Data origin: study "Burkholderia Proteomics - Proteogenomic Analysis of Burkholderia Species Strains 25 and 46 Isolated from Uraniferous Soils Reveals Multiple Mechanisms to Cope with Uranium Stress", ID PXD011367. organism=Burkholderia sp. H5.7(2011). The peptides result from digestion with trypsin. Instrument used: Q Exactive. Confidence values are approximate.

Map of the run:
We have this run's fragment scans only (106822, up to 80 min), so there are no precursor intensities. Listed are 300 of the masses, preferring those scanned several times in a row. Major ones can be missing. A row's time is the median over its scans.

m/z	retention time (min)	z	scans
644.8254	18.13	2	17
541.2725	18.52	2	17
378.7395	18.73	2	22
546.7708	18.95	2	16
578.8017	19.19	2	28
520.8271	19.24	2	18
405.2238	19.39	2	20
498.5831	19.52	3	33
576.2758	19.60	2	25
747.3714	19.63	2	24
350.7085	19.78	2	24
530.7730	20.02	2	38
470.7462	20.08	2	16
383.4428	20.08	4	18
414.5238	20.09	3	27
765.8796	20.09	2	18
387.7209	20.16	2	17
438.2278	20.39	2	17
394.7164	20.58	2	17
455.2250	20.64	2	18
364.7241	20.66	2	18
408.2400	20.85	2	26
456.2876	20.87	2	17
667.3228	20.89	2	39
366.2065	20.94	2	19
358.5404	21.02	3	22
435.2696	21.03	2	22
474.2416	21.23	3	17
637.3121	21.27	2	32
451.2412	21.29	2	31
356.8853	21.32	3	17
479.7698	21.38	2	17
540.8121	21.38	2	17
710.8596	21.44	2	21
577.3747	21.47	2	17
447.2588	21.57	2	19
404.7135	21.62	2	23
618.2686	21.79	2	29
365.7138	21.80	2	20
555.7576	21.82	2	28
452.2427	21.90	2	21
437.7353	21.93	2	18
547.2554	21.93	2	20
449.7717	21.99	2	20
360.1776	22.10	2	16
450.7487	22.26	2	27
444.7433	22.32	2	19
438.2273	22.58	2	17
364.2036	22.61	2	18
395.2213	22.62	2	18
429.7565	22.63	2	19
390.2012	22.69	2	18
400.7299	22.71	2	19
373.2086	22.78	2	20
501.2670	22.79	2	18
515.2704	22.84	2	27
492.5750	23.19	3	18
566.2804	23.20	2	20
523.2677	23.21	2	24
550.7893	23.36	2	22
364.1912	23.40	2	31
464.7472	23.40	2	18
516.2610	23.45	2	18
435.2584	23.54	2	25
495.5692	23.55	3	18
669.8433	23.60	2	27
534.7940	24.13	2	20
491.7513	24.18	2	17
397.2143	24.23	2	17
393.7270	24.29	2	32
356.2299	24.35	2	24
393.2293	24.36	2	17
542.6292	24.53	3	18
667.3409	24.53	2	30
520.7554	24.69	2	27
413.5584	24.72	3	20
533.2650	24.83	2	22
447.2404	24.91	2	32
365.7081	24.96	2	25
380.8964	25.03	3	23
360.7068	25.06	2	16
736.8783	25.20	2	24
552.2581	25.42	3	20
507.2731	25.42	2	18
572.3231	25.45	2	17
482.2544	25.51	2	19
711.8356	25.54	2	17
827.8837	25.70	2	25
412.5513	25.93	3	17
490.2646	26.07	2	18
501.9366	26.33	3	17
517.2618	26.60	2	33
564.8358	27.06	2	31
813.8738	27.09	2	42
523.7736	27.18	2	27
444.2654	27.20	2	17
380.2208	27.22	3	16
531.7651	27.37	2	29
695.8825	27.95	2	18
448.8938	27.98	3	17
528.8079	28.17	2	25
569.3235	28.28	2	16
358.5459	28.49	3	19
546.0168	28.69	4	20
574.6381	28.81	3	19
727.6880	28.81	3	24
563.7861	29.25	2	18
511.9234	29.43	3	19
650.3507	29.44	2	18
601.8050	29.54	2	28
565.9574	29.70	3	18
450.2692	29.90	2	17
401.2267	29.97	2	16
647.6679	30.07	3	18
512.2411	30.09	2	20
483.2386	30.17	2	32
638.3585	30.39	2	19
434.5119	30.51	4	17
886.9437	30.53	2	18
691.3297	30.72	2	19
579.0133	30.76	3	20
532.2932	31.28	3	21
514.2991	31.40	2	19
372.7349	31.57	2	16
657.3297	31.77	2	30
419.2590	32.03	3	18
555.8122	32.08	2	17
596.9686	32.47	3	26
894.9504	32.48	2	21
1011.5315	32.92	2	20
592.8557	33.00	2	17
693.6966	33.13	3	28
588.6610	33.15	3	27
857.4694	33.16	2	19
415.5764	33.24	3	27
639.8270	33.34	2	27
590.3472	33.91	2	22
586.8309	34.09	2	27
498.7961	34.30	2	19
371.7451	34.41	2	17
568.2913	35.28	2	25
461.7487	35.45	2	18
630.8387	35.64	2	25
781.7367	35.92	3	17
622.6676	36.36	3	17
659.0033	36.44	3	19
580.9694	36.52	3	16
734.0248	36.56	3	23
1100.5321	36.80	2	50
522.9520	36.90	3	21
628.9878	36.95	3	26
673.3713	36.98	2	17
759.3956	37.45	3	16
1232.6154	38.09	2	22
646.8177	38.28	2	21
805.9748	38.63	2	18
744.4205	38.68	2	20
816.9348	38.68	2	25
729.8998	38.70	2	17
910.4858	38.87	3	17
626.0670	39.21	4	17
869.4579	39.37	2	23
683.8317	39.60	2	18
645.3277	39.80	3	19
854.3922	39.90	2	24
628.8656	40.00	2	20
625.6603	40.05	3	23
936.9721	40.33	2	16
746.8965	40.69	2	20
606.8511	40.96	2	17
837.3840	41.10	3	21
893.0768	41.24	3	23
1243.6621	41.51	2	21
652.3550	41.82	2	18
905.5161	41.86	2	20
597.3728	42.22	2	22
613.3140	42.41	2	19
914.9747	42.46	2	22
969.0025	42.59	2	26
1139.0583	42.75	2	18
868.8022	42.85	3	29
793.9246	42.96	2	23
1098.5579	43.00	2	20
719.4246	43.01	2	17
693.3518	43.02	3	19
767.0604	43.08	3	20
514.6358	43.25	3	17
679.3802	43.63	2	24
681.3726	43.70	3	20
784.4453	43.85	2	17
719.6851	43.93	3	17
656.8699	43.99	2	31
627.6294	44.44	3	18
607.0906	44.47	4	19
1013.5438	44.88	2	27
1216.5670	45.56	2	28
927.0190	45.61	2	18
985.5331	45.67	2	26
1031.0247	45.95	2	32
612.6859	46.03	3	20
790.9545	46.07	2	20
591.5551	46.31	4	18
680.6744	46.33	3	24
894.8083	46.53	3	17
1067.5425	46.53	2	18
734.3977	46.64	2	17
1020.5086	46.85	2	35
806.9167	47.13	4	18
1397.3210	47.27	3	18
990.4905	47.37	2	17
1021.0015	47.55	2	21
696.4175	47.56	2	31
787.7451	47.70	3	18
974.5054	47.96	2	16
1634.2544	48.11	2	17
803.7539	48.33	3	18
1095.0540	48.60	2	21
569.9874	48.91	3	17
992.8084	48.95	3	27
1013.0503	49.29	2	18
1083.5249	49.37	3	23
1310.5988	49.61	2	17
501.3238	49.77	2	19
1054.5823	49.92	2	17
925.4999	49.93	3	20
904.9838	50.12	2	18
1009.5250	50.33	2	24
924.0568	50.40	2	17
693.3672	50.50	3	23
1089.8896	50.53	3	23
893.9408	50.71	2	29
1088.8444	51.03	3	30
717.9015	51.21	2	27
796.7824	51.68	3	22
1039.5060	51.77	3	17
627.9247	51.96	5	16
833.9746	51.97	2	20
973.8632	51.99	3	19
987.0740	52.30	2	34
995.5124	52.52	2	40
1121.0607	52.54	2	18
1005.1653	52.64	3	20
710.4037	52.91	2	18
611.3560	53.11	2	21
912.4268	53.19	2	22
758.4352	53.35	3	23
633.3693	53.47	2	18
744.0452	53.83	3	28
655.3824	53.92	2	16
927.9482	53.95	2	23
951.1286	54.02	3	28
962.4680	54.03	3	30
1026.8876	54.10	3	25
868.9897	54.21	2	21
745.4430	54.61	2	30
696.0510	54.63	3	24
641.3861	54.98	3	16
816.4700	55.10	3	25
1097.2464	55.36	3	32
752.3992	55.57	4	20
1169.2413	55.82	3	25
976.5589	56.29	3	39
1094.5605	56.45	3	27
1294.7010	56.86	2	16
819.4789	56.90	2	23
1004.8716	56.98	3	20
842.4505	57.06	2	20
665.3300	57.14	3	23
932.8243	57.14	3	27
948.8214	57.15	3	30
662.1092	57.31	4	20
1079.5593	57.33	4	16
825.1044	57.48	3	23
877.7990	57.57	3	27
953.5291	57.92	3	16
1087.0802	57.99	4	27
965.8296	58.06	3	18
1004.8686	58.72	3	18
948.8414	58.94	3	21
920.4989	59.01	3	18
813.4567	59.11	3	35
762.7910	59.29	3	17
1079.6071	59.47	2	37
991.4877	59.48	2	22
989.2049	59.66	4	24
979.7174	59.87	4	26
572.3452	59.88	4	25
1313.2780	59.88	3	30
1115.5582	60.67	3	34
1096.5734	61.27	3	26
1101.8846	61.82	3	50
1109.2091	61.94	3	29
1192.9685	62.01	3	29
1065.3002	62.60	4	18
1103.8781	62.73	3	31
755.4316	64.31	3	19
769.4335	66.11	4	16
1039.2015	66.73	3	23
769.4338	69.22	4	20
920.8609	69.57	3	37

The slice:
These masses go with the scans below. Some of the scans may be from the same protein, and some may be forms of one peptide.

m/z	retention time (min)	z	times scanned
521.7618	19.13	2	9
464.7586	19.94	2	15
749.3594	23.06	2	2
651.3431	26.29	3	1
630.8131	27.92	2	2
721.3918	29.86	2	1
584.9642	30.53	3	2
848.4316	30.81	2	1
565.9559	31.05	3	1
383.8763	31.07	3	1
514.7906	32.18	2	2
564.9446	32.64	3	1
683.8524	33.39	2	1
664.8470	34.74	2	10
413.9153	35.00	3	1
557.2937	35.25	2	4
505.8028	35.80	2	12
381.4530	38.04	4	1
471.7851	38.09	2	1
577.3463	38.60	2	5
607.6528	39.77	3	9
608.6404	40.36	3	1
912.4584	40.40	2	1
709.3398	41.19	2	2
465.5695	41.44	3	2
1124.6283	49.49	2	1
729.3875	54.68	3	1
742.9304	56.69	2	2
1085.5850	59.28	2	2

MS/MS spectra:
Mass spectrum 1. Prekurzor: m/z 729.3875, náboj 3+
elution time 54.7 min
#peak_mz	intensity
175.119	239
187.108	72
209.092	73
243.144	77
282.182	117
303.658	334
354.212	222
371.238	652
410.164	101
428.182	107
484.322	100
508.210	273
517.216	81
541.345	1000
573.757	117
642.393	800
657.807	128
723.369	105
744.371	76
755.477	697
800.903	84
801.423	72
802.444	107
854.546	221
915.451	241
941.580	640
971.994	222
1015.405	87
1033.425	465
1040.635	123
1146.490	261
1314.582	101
Identified fragments:
mz,ion
175.119,y1
371.238,y3
484.322,y4
541.345,y5
642.393,y6
755.477,y7
854.546,y8
941.580,y9
1040.635,y10
428.182,b5
1033.425,b12
1146.490,b13
354.212,y3-NH3
410.164,b5-H2O
1015.405,b12-H2O
1314.582,b15-H2O
187.108,internal VS
Top candidate: DGPSAGGAM(ox)TTALVSVLTGIPVR
Posterior probability: 0.99
Source protein: Lon protease (lon, A0AB74DBG3, Burkholderia ubonensis)

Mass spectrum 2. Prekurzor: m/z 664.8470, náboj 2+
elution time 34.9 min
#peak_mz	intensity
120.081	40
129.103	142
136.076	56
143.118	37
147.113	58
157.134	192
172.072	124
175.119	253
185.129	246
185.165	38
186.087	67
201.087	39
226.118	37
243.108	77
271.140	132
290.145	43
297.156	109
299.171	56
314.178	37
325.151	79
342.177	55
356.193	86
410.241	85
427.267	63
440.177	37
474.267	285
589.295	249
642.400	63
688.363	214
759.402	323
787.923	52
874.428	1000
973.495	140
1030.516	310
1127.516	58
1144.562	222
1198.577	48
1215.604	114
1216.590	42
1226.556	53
Identified fragments:
mz,ion
175.119,y1
474.267,y4
589.295,y5
759.402,y7
1144.562,y10
1215.604,y11
185.129,b2
299.171,b3
1198.577,y11-NH3
157.134,a2
186.087,internal AN
Top candidate: LANDRIGDDIAR
Posterior probability: 0.99
Source protein: histidine kinase (WS90_29055, A0A124SLP6, Burkholderia cepacia)

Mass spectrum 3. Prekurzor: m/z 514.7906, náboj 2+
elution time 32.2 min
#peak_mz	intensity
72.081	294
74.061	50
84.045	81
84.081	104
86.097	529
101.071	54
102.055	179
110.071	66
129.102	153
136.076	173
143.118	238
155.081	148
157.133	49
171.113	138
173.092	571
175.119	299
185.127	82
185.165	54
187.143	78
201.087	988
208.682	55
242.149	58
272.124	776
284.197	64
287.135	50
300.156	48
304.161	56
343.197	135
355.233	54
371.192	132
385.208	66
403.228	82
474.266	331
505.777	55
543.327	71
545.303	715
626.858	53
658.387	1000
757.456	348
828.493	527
Identified fragments:
mz,ion
175.119,y1
304.161,y2
403.228,y3
474.266,y4
545.303,y5
658.387,y6
757.456,y7
828.493,y8
201.087,b2
272.124,b3
371.192,b4
287.135,y2-NH3
173.092,a2
343.197,a4
143.118,internal AV-CO
157.133,internal LA-CO
171.113,internal AV
185.127,internal LA
242.149,internal AAV
284.197,internal AVL
300.156,internal EAV
355.233,internal AVLA
72.081,Imm-V
84.045,Imm-E-H2O
86.097,Imm-L/I
102.055,Imm-E
Top candidate: AEAVLAAVER
Posterior probability: 0.99
Source protein: Iron-sulfur cluster assembly protein CyaY (cyaY, A0AA88Z8E6, Burkholderia cepacia)

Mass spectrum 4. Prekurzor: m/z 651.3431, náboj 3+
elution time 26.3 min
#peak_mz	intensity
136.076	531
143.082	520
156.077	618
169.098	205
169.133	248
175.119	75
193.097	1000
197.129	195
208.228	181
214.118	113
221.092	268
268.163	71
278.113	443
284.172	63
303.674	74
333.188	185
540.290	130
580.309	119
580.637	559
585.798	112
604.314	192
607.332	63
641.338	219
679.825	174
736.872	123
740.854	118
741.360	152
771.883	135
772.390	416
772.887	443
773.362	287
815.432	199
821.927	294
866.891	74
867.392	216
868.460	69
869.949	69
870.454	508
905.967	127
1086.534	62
Identified fragments:
mz,ion
156.077,y1
284.172,y2
585.798,y11^2
771.883,y15^2
869.949,y17^2
143.082,b2
214.118,b3
Top candidate: AAAPVAETAKDAGSTEVVKH
Posterior probability: 0.90
Source protein: Lon protease (lon, A0AB74DBG3, Burkholderia ubonensis)
Apparently also in the isolation window: GYGM(ox)GESGQAMNITHQQK/3 at m/z 651.63, with b2 221.092, b3 278.113, y4 540.290, y5 641.338, y7 868.460

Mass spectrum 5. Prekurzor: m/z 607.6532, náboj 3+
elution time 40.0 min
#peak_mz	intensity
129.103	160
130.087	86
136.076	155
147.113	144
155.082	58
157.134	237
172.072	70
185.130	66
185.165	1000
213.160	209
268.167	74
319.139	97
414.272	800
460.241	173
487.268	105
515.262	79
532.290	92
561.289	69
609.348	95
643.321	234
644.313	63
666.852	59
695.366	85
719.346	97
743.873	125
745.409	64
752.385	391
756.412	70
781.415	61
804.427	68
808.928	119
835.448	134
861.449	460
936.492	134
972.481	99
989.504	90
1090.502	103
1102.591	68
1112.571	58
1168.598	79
Identified fragments: -
Top candidate: no confident match

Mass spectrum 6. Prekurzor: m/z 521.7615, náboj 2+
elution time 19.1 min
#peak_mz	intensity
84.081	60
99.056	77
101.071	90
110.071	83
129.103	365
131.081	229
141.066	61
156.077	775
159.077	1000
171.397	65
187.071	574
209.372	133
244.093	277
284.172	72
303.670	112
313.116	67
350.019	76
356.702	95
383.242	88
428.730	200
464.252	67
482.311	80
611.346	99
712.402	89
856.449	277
Identified fragments:
mz,ion
156.077,y1
284.172,y2
383.242,y3
482.311,y4
611.346,y5
712.402,y6
356.702,y6^2
856.449,y8
428.730,y8^2
464.252,y9^2
187.071,b2
244.093,b3
313.116,b4-H2O
159.077,a2
84.081,Imm-K-NH3
110.071,Imm-H
Top candidate: DAGSTEVVKH
Posterior probability: 0.99
Source protein: Lon protease (lon, A0AB74DBG3, Burkholderia ubonensis)

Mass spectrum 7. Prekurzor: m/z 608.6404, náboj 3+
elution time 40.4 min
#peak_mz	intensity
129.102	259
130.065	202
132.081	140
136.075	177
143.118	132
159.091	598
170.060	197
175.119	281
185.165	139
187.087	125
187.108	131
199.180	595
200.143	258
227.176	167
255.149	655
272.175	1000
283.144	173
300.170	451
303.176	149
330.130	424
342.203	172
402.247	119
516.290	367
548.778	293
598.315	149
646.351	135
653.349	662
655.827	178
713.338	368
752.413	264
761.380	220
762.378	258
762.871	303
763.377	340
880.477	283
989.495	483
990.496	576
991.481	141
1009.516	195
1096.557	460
Identified fragments:
mz,ion
175.119,y1
303.176,y2
402.247,y3
516.290,y4
653.349,y5
752.413,y6
880.477,y7
1009.516,y8
1096.557,y9
548.778,y9^2
598.315,y10^2
655.827,y11^2
713.338,y12^2
762.871,y13^2
300.170,b2
761.380,b13^2
272.175,a2
187.108,internal VS
330.130,internal VDD
159.091,Imm-W
763.377,y13^2 M+1
Top candidate: WLVDDVSEQVHNVQR
Posterior probability: 0.99
Source protein: Uncharacterized protein (C5615_14550, A0A2S8ITB9, Burkholderia cepacia)

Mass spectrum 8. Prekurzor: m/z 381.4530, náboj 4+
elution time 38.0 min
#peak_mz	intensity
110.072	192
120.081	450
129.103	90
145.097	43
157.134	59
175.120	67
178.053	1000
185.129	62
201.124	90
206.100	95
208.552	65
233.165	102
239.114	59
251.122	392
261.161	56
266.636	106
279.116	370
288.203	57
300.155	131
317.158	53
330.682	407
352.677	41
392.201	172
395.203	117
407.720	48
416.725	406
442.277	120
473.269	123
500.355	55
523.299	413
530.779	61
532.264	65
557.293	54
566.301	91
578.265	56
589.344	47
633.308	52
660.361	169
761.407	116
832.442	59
Identified fragments:
mz,ion
523.299,y4
660.361,y5
330.682,y5^2
761.407,y6
832.442,y7
416.725,y7^2
473.269,y8^2
530.779,y9^2
566.301,y10^2
279.116,b2
392.201,b3
578.265,b5
129.103,y1-H2O
407.720,y7-H2O^2
557.293,y10-H2O^2
251.122,a2
157.134,internal LA-CO
185.129,internal LA
233.165,internal FL-CO
239.114,internal TH
261.161,internal FL
300.155,internal LAD
110.072,Imm-H
120.081,Imm-F
Top candidate: MFLADLATHGYRK
Posterior probability: 0.99
Source protein: Iron-containing redox enzyme family protein (WK57_22425, A0A119EEW3, Burkholderia ubonensis)

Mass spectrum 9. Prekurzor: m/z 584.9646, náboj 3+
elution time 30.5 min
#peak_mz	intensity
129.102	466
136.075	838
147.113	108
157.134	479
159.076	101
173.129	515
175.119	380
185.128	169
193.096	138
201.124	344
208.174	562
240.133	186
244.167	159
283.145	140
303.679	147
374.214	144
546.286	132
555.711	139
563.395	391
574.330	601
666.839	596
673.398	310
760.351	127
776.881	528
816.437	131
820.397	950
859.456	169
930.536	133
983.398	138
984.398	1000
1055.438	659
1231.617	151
Identified fragments:
mz,ion
175.119,y1
374.214,y3
574.330,y5
673.398,y6
930.536,y8
1231.617,y10
666.839,y11^2
776.881,y13^2
820.397,y14^2
201.124,b2
240.133,b3-H2O
173.129,a2
157.134,internal IA-CO
185.128,internal IA
136.075,Imm-Y
Top candidate: LSGYTED(cam)EKVSIAQR
Posterior probability: 0.35
Other candidates: LSGYTE(cam)DEKVSIAQR [0.35]; anything else [0.30]
These differ only in where the modification sits.
Source protein: Lon protease (lon, A0AB74DBG3, Burkholderia ubonensis), if the peptide is right

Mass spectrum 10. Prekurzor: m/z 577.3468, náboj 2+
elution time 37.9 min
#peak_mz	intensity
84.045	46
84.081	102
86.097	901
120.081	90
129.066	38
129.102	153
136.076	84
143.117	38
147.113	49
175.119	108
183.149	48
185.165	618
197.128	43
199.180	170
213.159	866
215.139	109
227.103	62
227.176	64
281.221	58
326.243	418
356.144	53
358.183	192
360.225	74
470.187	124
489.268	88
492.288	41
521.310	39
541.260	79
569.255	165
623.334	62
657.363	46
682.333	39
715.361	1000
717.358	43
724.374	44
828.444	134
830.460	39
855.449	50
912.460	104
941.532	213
Identified fragments:
mz,ion
147.113,y1
360.225,y3
489.268,y4
715.361,y6
358.183,y6^2
828.444,y7
941.532,y8
213.159,b2
326.243,b3
129.102,y1-H2O
185.165,a2
199.180,internal LI-CO
227.103,internal PE
227.176,internal LI
356.144,internal PEE
470.187,internal PEEN
569.255,internal PEENV
84.045,Imm-E-H2O
84.081,Imm-K-NH3
86.097,Imm-L/I
Top candidate: LVLIPEENVK
Posterior probability: 0.99
Source protein: Lon protease (lon, A0AB74DBG3, Burkholderia ubonensis)

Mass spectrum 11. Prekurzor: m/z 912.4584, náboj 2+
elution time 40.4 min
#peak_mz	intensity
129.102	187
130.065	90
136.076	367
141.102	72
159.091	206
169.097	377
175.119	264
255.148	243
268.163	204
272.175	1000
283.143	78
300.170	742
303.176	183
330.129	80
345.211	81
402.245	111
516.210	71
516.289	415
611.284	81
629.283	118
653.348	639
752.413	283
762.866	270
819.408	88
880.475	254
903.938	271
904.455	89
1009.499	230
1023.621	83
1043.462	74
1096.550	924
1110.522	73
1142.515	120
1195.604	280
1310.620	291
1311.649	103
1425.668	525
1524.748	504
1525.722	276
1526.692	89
The same neutral mass as scan 7, at another charge and at about the same time. Shared peaks include that scan's y3, y4, y5, y6, y7, y8, y9 and y13^2.
Identified fragments:
mz,ion
175.119,y1
303.176,y2
402.245,y3
516.289,y4
653.348,y5
752.413,y6
880.475,y7
1009.499,y8
1096.550,y9
1195.604,y10
1310.620,y11
1425.668,y12
1524.748,y13
762.866,y13^2
819.408,y14^2
300.170,b2
629.283,b5
611.284,b5-H2O
272.175,a2
903.938,p-NH3^2
330.129,internal VDD
159.091,Imm-W
Top candidate: WLVDDVSEQVHNVQR
Posterior probability: 0.99
Source protein: Uncharacterized protein (C5615_14550, A0A2S8ITB9, Burkholderia cepacia)

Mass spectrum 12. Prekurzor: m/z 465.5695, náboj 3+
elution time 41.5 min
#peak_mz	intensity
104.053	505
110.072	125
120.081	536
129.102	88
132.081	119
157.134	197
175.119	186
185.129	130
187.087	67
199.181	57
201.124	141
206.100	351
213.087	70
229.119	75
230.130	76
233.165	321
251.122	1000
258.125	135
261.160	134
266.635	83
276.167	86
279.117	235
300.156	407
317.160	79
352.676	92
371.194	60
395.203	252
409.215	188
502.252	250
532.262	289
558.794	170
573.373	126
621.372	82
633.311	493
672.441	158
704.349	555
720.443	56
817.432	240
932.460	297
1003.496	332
Compared with scan 8, this peptide measures about 128.10 Da lighter. Shared peaks include that scan's b2. Shifted by that mass, divided by the ion's charge: scan 8's y4 to 395.203 (y3 here), y5 to 532.262 (y4 here), y5^2 to 266.635 (y4^2 here), y6 to 633.311 (y5 here), y7 to 704.349 (y6 here).
Identified fragments:
mz,ion
175.119,y1
395.203,y3
532.262,y4
266.635,y4^2
633.311,y5
317.160,y5^2
704.349,y6
352.676,y6^2
817.432,y7
409.215,y7^2
932.460,y8
1003.496,y9
502.252,y9^2
558.794,y10^2
279.117,b2
258.125,y4-NH3^2
251.122,a2
157.134,internal LA-CO
185.129,internal LA
201.124,internal DL-CO
229.119,internal DL
233.165,internal FL-CO
261.160,internal FL
300.156,internal LAD
371.194,internal ADLA
104.053,Imm-M
110.072,Imm-H
120.081,Imm-F
Top candidate: MFLADLATHGYR
Posterior probability: 0.99
Source protein: Iron-containing redox enzyme family protein (WK57_22425, A0A119EEW3, Burkholderia ubonensis)

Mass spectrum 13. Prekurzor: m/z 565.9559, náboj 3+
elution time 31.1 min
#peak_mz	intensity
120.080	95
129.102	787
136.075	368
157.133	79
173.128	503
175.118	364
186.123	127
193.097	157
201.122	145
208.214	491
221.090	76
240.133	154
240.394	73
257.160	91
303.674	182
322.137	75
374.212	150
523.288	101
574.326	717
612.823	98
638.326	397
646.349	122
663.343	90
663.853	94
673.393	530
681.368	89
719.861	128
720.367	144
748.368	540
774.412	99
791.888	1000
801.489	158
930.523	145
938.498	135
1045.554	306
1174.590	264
Identified fragments:
mz,ion
175.118,y1
374.212,y3
574.326,y5
673.393,y6
801.489,y7
930.523,y8
1045.554,y9
523.288,y9^2
1174.590,y10
638.326,y11^2
719.861,y12^2
748.368,y13^2
791.888,y14^2
201.122,b2
240.133,b3-H2O
173.128,a2
193.097,internal GY-CO
221.090,internal GY
322.137,internal GYT
136.075,Imm-Y
720.367,y12^2 M+1
Top candidate: LSGYTEDEKVSIAQR
Posterior probability: 0.99
Source protein: Lon protease (lon, A0AB74DBG3, Burkholderia ubonensis)

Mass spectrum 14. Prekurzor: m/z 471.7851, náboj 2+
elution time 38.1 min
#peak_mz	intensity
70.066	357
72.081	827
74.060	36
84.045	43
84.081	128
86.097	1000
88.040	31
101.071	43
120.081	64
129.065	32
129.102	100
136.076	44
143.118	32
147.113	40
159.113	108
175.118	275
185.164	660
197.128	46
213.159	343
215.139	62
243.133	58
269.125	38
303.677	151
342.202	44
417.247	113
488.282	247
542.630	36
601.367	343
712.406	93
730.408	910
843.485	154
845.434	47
Identified fragments:
mz,ion
175.118,y1
417.247,y3
488.282,y4
601.367,y5
730.408,y6
843.485,y7
213.159,b2
342.202,b3
712.406,y6-H2O
185.164,a2
215.139,internal LE-CO
243.133,internal LE
72.081,Imm-V
84.045,Imm-E-H2O
86.097,Imm-L/I
Top candidate: VLELALER
Posterior probability: 0.99
Source protein: Lon protease (lon, A0AB74DBG3, Burkholderia ubonensis)

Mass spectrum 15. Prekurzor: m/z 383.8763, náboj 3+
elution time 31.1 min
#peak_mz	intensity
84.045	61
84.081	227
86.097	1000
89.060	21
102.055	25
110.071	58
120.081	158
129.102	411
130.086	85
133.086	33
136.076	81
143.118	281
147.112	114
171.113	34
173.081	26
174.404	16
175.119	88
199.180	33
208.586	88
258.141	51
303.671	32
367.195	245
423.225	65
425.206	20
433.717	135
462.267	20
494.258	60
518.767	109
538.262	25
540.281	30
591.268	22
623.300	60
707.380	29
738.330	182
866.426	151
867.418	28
Identified fragments:
mz,ion
147.112,y1
423.225,y3
494.258,y4
623.300,y5
738.330,y6
866.426,y7
433.717,y7^2
518.767,y9^2
171.113,b2
129.102,y1-H2O
130.086,y1-NH3
258.141,y2-H2O
425.206,y7-NH3^2
143.118,a2
84.045,Imm-E-H2O
84.081,Imm-K-NH3
86.097,Imm-L/I
102.055,Imm-E
120.081,Imm-F
Top candidate: LGIKDEAFEK
Posterior probability: 0.99
Source protein: Lon protease (lon, A0AB74DBG3, Burkholderia ubonensis)

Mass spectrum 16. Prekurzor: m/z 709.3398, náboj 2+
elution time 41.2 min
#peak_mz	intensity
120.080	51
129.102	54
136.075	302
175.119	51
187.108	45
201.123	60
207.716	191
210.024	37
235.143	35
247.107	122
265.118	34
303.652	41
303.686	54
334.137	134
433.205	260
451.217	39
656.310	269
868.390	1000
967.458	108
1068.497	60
Identified fragments:
mz,ion
175.119,y1
656.310,y5
868.390,y7
967.458,y8
1068.497,y9
187.108,b2
451.217,b4
433.205,b4-H2O
201.123,internal TV
247.107,internal YT-H2O
265.118,internal YT
120.080,Imm-F
136.075,Imm-Y
Top candidate: VSYTVPDYFNGR
Posterior probability: 0.99
Source protein: Alpha-2-macroglobulin (WI38_01880, A0A102LGV5, Burkholderia ubonensis)

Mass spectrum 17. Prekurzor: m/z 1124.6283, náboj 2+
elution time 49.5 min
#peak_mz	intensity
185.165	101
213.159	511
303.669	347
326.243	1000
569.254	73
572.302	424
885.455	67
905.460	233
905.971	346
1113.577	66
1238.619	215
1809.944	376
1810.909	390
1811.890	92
Against scan 10, this peptide measures about 1094.56 Da heavier. Recurring here: scan 10's b2 and b3. Shifted by that mass, divided by the ion's charge: that scan's y6^2 to 905.460 (y16^2 here).
Identified fragments:
mz,ion
572.302,y5
885.455,y8
1113.577,y10
905.460,y16^2
213.159,b2
326.243,b3
185.165,a2
569.254,internal PEENV
Top candidate: LVLIPEENVKDLAEIPDNVK
Posterior probability: 0.90
Source protein: Lon protease (lon, A0AB74DBG3, Burkholderia ubonensis)

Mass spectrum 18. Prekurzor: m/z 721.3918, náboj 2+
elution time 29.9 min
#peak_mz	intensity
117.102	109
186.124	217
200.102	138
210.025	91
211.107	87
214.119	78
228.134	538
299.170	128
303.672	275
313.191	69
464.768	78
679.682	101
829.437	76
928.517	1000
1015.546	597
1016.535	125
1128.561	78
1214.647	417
Identified fragments:
mz,ion
928.517,y10
1015.546,y11
1214.647,y13
228.134,b2
299.170,b3
211.107,b2-NH3
200.102,internal QA
Top candidate: VQAQSPGGATLTVGR
Posterior probability: 0.90
Source protein: Alpha-2-macroglobulin (WI38_01880, A0A102LGV5, Burkholderia ubonensis)

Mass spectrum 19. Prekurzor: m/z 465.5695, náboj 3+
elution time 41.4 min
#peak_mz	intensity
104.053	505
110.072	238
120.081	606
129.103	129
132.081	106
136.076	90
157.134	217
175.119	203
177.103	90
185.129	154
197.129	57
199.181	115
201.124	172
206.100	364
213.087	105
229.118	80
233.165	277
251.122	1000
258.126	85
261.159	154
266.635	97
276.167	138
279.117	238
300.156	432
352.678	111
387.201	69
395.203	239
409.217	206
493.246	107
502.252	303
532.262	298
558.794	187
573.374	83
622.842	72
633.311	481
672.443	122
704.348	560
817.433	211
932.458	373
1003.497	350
Same precursor as scan 12 and at about the same time. Recurring here: scan 12's y6, y6^2, y7, y7^2, y8, y9, y9^2 and y10^2.
Identified fragments:
mz,ion
175.119,y1
395.203,y3
532.262,y4
266.635,y4^2
633.311,y5
704.348,y6
352.678,y6^2
817.433,y7
409.217,y7^2
932.458,y8
1003.497,y9
502.252,y9^2
558.794,y10^2
279.117,b2
493.246,y9-H2O^2
251.122,a2
157.134,internal LA-CO
185.129,internal LA
201.124,internal DL-CO
229.118,internal DL
233.165,internal FL-CO
261.159,internal FL
300.156,internal LAD
104.053,Imm-M
110.072,Imm-H
120.081,Imm-F
136.076,Imm-Y
Top candidate: MFLADLATHGYR
Posterior probability: 0.99
Source protein: Iron-containing redox enzyme family protein (WK57_22425, A0A119EEW3, Burkholderia ubonensis)

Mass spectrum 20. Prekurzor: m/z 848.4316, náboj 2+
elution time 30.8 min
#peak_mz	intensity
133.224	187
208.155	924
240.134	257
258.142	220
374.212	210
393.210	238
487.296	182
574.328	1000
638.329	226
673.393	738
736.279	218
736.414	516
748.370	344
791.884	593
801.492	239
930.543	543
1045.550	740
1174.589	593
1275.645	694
The same neutral mass as scan 13, in a different charge state and at about the same time. The peaks in common include scan 13's y6, y7, y8, y9, y10, y11^2, y13^2 and y14^2.
Identified fragments:
mz,ion
374.212,y3
487.296,y4
574.328,y5
673.393,y6
801.492,y7
930.543,y8
1045.550,y9
1174.589,y10
1275.645,y11
638.329,y11^2
748.370,y13^2
791.884,y14^2
258.142,b3
240.134,b3-H2O
Top candidate: LSGYTEDEKVSIAQR
Posterior probability: 0.99
Source protein: Lon protease (lon, A0AB74DBG3, Burkholderia ubonensis)

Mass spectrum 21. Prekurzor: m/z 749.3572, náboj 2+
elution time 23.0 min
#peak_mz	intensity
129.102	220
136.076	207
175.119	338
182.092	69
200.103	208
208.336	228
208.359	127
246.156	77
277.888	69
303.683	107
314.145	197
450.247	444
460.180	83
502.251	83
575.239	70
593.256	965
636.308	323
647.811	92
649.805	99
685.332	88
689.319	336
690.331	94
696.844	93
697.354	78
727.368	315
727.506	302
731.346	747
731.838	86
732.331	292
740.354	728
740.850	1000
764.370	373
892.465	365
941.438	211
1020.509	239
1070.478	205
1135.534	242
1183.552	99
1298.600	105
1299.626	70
Identified fragments:
mz,ion
175.119,y1
450.247,y3
636.308,y5
764.370,y6
892.465,y7
1020.509,y8
1135.534,y9
1298.600,y10
649.805,y10^2
685.332,y11^2
200.103,b2
502.251,y8-NH3^2
182.092,b2-H2O
460.180,b4-H2O
740.354,p-H2O^2
740.850,p-NH3^2
136.076,Imm-Y
Top candidate: QAYDQKQADFQR
Posterior probability: 0.99
Source protein: Lipoprotein (WI38_02255, A0A124L8R6, Burkholderia ubonensis)

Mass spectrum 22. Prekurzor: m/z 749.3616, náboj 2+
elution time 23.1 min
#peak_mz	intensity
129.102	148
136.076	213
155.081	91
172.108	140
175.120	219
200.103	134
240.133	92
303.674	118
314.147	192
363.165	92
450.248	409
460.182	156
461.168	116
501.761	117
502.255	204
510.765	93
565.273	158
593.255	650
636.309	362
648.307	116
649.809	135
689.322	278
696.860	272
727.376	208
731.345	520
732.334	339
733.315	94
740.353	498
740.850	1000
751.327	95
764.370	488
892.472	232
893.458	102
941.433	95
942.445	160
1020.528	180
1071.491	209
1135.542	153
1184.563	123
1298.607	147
The same precursor as scan 21 and at about the same time. Recurring here: scan 21's y3, y5, y6, y7, y8, y9, y10 and y10^2.
Identified fragments:
mz,ion
175.120,y1
450.248,y3
565.273,y4
636.309,y5
764.370,y6
892.472,y7
1020.528,y8
510.765,y8^2
1135.542,y9
1298.607,y10
649.809,y10^2
200.103,b2
363.165,b3
501.761,y8-H2O^2
502.255,y8-NH3^2
460.182,b4-H2O
461.168,b4-NH3
172.108,a2
740.353,p-H2O^2
740.850,p-NH3^2
136.076,Imm-Y
Top candidate: QAYDQKQADFQR
Posterior probability: 0.99
Source protein: Lipoprotein (WI38_02255, A0A124L8R6, Burkholderia ubonensis)

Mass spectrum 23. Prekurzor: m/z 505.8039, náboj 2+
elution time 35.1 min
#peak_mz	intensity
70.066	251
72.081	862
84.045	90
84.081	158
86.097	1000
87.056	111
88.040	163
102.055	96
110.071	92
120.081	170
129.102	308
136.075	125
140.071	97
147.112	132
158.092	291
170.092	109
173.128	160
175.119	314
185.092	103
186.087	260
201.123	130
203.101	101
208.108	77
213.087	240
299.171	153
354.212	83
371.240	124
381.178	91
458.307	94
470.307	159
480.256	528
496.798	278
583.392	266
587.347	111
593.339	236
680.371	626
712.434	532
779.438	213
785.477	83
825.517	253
Identified fragments:
mz,ion
175.119,y1
371.240,y3
470.307,y4
583.392,y5
712.434,y6
825.517,y7
186.087,b2
299.171,b3
354.212,y3-NH3
87.056,a1
158.092,a2
496.798,p-H2O^2
70.066,Imm-P
72.081,Imm-V
84.045,Imm-E-H2O
86.097,Imm-L/I
102.055,Imm-E
Top candidate: NAIEIVPVR
Posterior probability: 0.99
Source protein: Lon protease (lon, A0AB74DBG3, Burkholderia ubonensis)
Apparently also in the isolation window: ETVSLSFAR/2 at m/z 505.27, with y4 480.256, y5 593.339, y6 680.371, y7 779.438

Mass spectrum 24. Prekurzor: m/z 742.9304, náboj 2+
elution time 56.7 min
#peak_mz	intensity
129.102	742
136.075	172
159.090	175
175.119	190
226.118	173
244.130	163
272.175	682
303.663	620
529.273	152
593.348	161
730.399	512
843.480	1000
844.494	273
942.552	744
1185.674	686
Relative to scan 14, this peptide measures about 542.29 Da heavier. The peaks in common include that scan's y1, y6 and y7.
Identified fragments:
mz,ion
175.119,y1
730.399,y6
843.480,y7
942.552,y8
1185.674,y10
593.348,y10^2
272.175,a2
159.090,Imm-W
Top candidate: WIDKVLELALER
Posterior probability: 0.90
Source protein: Lon protease (lon, A0AB74DBG3, Burkholderia ubonensis)

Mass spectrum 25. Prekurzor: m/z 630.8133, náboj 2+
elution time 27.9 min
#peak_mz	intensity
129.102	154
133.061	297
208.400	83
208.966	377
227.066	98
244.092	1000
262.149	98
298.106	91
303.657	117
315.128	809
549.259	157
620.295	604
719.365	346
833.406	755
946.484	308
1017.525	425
Identified fragments:
mz,ion
262.149,y2
549.259,y5
620.295,y6
719.365,y7
833.406,y8
946.484,y9
1017.525,y10
244.092,b2
315.128,b3
227.066,b2-NH3
Top candidate: DQALNVATGESR
Posterior probability: 0.99
Source protein: a variant or close relative of Uncharacterized protein (C5615_14550, A0A2S8ITB9, Burkholderia cepacia)

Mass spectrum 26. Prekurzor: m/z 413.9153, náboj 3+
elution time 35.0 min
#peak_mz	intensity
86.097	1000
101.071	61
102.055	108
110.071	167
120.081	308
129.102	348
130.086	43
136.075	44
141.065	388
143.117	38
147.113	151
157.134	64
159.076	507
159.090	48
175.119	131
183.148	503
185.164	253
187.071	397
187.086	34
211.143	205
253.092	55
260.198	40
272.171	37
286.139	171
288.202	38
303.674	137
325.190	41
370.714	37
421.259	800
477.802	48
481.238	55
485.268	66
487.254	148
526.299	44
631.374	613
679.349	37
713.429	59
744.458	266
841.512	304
Identified fragments:
mz,ion
147.113,y1
631.374,y6
744.458,y7
841.512,y8
421.259,y8^2
477.802,y9^2
187.071,b2
286.139,b3
129.102,y1-H2O
130.086,y1-NH3
159.076,a2
183.148,internal LP-CO
211.143,internal LP
86.097,Imm-L/I
102.055,Imm-E
Top candidate: GEVLPIGGLKEK
Posterior probability: 0.99
Source protein: Lon protease (lon, A0AB74DBG3, Burkholderia ubonensis)

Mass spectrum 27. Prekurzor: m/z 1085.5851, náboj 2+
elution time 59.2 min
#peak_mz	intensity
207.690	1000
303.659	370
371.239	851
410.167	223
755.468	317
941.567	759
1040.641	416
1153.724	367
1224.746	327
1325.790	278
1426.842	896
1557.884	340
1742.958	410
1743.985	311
Against scan 1, this peptide measures about 15.99 Da lighter. Recurring here: that scan's y3, y7, y9 and y10.
Identified fragments:
mz,ion
371.239,y3
755.468,y7
941.567,y9
1040.641,y10
1153.724,y11
1224.746,y12
1325.790,y13
1426.842,y14
1557.884,y15
1742.958,y18
410.167,b5-H2O
Top candidate: DGPSAGGAMTTALVSVLTGIPVR
Posterior probability: 0.90
Source protein: Lon protease (lon, A0AB74DBG3, Burkholderia ubonensis)

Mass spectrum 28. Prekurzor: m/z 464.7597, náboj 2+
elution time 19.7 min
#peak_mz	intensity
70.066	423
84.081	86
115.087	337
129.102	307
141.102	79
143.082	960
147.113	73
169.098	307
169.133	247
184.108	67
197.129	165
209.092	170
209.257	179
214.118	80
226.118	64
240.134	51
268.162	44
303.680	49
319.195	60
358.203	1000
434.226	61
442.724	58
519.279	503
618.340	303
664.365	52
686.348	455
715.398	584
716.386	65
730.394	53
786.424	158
Compared with scan 4, this peptide measures about 1023.50 Da lighter. Recurring here: scan 4's b2 and b3. Moved by the same mass, divided by the ion's charge: scan 4's y17^2 to 358.203 (y7^2 here).
Identified fragments:
mz,ion
147.113,y1
319.195,y3
519.279,y5
618.340,y6
715.398,y7
358.203,y7^2
786.424,y8
143.082,b2
214.118,b3
129.102,y1-H2O
115.087,a2
141.102,internal AP-CO
169.098,internal AP
169.133,internal PV-CO
197.129,internal PV
240.134,internal AAP
70.066,Imm-P
84.081,Imm-K-NH3
Top candidate: AAAPVAETAK
Posterior probability: 0.99
Source protein: Lon protease (lon, A0AB74DBG3, Burkholderia ubonensis)

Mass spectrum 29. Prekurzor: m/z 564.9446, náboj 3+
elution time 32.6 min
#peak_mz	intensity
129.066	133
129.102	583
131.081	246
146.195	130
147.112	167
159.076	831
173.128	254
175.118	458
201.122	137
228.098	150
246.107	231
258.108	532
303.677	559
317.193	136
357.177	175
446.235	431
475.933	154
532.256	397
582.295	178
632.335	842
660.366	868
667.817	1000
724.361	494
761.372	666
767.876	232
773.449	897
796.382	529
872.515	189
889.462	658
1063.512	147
Identified fragments: -
Top candidate: no reliable match

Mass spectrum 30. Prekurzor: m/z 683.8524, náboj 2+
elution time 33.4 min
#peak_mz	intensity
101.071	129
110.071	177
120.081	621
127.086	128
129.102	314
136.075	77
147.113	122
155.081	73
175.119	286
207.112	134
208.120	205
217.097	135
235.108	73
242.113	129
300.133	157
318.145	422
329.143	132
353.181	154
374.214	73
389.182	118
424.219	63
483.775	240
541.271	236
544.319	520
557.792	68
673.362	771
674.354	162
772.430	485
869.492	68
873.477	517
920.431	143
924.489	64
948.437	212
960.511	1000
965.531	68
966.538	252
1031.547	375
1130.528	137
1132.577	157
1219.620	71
Identified fragments:
mz,ion
175.119,y1
374.214,y3
544.319,y5
673.362,y6
772.430,y7
873.477,y8
960.511,y9
1031.547,y10
1219.620,y12
235.108,b2
557.792,y11-H2O^2
217.097,b2-H2O
318.145,b3-H2O
389.182,b4-H2O
207.112,a2
101.071,Imm-Q
120.081,Imm-F
Top candidate: FSTASTVEGLQAR
Posterior probability: 0.99
Source protein: Succinyl-diaminopimelate desuccinylase (dapE, A0A2S8IY13, Burkholderia cepacia)

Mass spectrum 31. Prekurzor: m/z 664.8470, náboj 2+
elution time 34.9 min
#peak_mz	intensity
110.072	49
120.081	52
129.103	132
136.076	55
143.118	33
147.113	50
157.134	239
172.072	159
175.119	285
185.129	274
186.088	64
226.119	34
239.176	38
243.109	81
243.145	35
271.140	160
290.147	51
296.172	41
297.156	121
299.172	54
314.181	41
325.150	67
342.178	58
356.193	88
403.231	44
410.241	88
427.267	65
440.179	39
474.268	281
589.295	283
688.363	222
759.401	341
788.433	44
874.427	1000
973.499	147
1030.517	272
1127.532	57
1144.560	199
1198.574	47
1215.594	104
The same precursor as scan 2 and at about the same time. The peaks in common include that scan's b2, b3, y1, y4, y5 and y7.
Identified fragments:
mz,ion
175.119,y1
474.268,y4
589.295,y5
759.401,y7
185.129,b2
299.172,b3
1198.574,y11-NH3
157.134,a2
186.088,internal AN
Top candidate: LANDRIGDDIAR
Posterior probability: 0.99
Source protein: histidine kinase (WS90_29055, A0A124SLP6, Burkholderia cepacia)

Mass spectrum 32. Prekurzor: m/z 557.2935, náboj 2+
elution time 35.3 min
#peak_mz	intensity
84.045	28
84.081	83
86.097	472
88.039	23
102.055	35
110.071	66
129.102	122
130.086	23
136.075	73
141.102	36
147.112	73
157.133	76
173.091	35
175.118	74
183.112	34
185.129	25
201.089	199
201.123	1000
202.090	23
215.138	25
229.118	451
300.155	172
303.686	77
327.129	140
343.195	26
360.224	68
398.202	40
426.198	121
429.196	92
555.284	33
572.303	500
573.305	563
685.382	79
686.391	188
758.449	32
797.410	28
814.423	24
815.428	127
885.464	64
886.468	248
Identified fragments:
mz,ion
147.112,y1
360.224,y3
572.303,y5
685.382,y6
343.195,y6^2
814.423,y7
885.464,y8
229.118,b2
300.155,b3
429.196,b4
129.102,y1-H2O
130.086,y1-NH3
797.410,y7-NH3
88.039,a1
201.123,a2
157.133,internal LA-CO
185.129,internal LA
327.129,internal PDN
426.198,internal PDNV
84.045,Imm-E-H2O
84.081,Imm-K-NH3
86.097,Imm-L/I
102.055,Imm-E
Top candidate: DLAEIPDNVK
Posterior probability: 0.99
Source protein: Lon protease (lon, A0AB74DBG3, Burkholderia ubonensis)

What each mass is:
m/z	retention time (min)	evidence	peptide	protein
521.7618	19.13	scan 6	DAGSTEVVKH	lon
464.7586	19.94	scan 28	AAAPVAETAK	lon
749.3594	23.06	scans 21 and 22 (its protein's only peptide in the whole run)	QAYDQKQADFQR	Lipoprotein (A0A124L8R6) (rests on one peptide)
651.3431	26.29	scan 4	AAAPVAETAKDAGSTEVVKH	lon
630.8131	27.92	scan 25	DQALNVATGESR	a variant or close relative of Uncharacterized protein (A0A2S8ITB9)
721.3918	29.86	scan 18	VQAQSPGGATLTVGR	Alpha-2-macroglobulin (A0A102LGV5)
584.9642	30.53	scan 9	LSGYTED(cam)EKVSIAQR (only a guess)	lon, if the peptide is right
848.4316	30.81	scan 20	LSGYTEDEKVSIAQR	lon
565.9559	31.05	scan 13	LSGYTEDEKVSIAQR	lon
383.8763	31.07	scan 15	LGIKDEAFEK	lon
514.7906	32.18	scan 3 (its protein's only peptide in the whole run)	AEAVLAAVER	cyaY (rests on one peptide)
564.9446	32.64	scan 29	unassigned	-
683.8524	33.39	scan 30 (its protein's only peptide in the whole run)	FSTASTVEGLQAR	dapE (rests on one peptide)
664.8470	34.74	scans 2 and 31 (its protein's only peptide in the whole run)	LANDRIGDDIAR	histidine kinase (A0A124SLP6) (rests on one peptide)
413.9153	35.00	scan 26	GEVLPIGGLKEK	lon
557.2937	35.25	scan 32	DLAEIPDNVK	lon
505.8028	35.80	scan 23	NAIEIVPVR	lon
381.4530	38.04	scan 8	MFLADLATHGYRK	Iron-containing redox enzyme family protein (A0A119EEW3)
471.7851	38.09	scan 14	VLELALER	lon
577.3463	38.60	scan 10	LVLIPEENVK	lon
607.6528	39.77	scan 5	unassigned	-
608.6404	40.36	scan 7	WLVDDVSEQVHNVQR	Uncharacterized protein (A0A2S8ITB9)
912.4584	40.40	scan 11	WLVDDVSEQVHNVQR	Uncharacterized protein (A0A2S8ITB9)
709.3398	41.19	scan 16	VSYTVPDYFNGR	Alpha-2-macroglobulin (A0A102LGV5)
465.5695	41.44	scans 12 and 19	MFLADLATHGYR	Iron-containing redox enzyme family protein (A0A119EEW3)
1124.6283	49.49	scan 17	LVLIPEENVKDLAEIPDNVK	lon
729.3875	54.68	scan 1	DGPSAGGAM(ox)TTALVSVLTGIPVR	lon
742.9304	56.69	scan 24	WIDKVLELALER	lon
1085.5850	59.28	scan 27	DGPSAGGAMTTALVSVLTGIPVR	lon

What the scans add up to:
- Scans 1, 4, 6, 10, 13, 14, 15, 17, 20, 23, 24, 26, 27, 28 and 32: 13 peptides of Lon protease (lon, A0AB74DBG3, Burkholderia ubonensis). These scans cover residues 492-506, 654-663, 678-700, 713-724, 735-775 and 788-807 of its 807 residues. Scan 9 may belong here too.
- Scans 7, 11 and 25: 2 peptides of Uncharacterized protein (C5615_14550, A0A2S8ITB9, Burkholderia cepacia) or of its close relatives.
- Scans 8, 12 and 19: 2 peptides of Iron-containing redox enzyme family protein (WK57_22425, A0A119EEW3, Burkholderia ubonensis). These scans cover residues 68-80 of its 209 residues.
- Scans 16 and 18: 2 peptides of Alpha-2-macroglobulin (WI38_01880, A0A102LGV5, Burkholderia ubonensis). These scans cover residues 1303-1314 and 1986-2000 of its 2002 residues.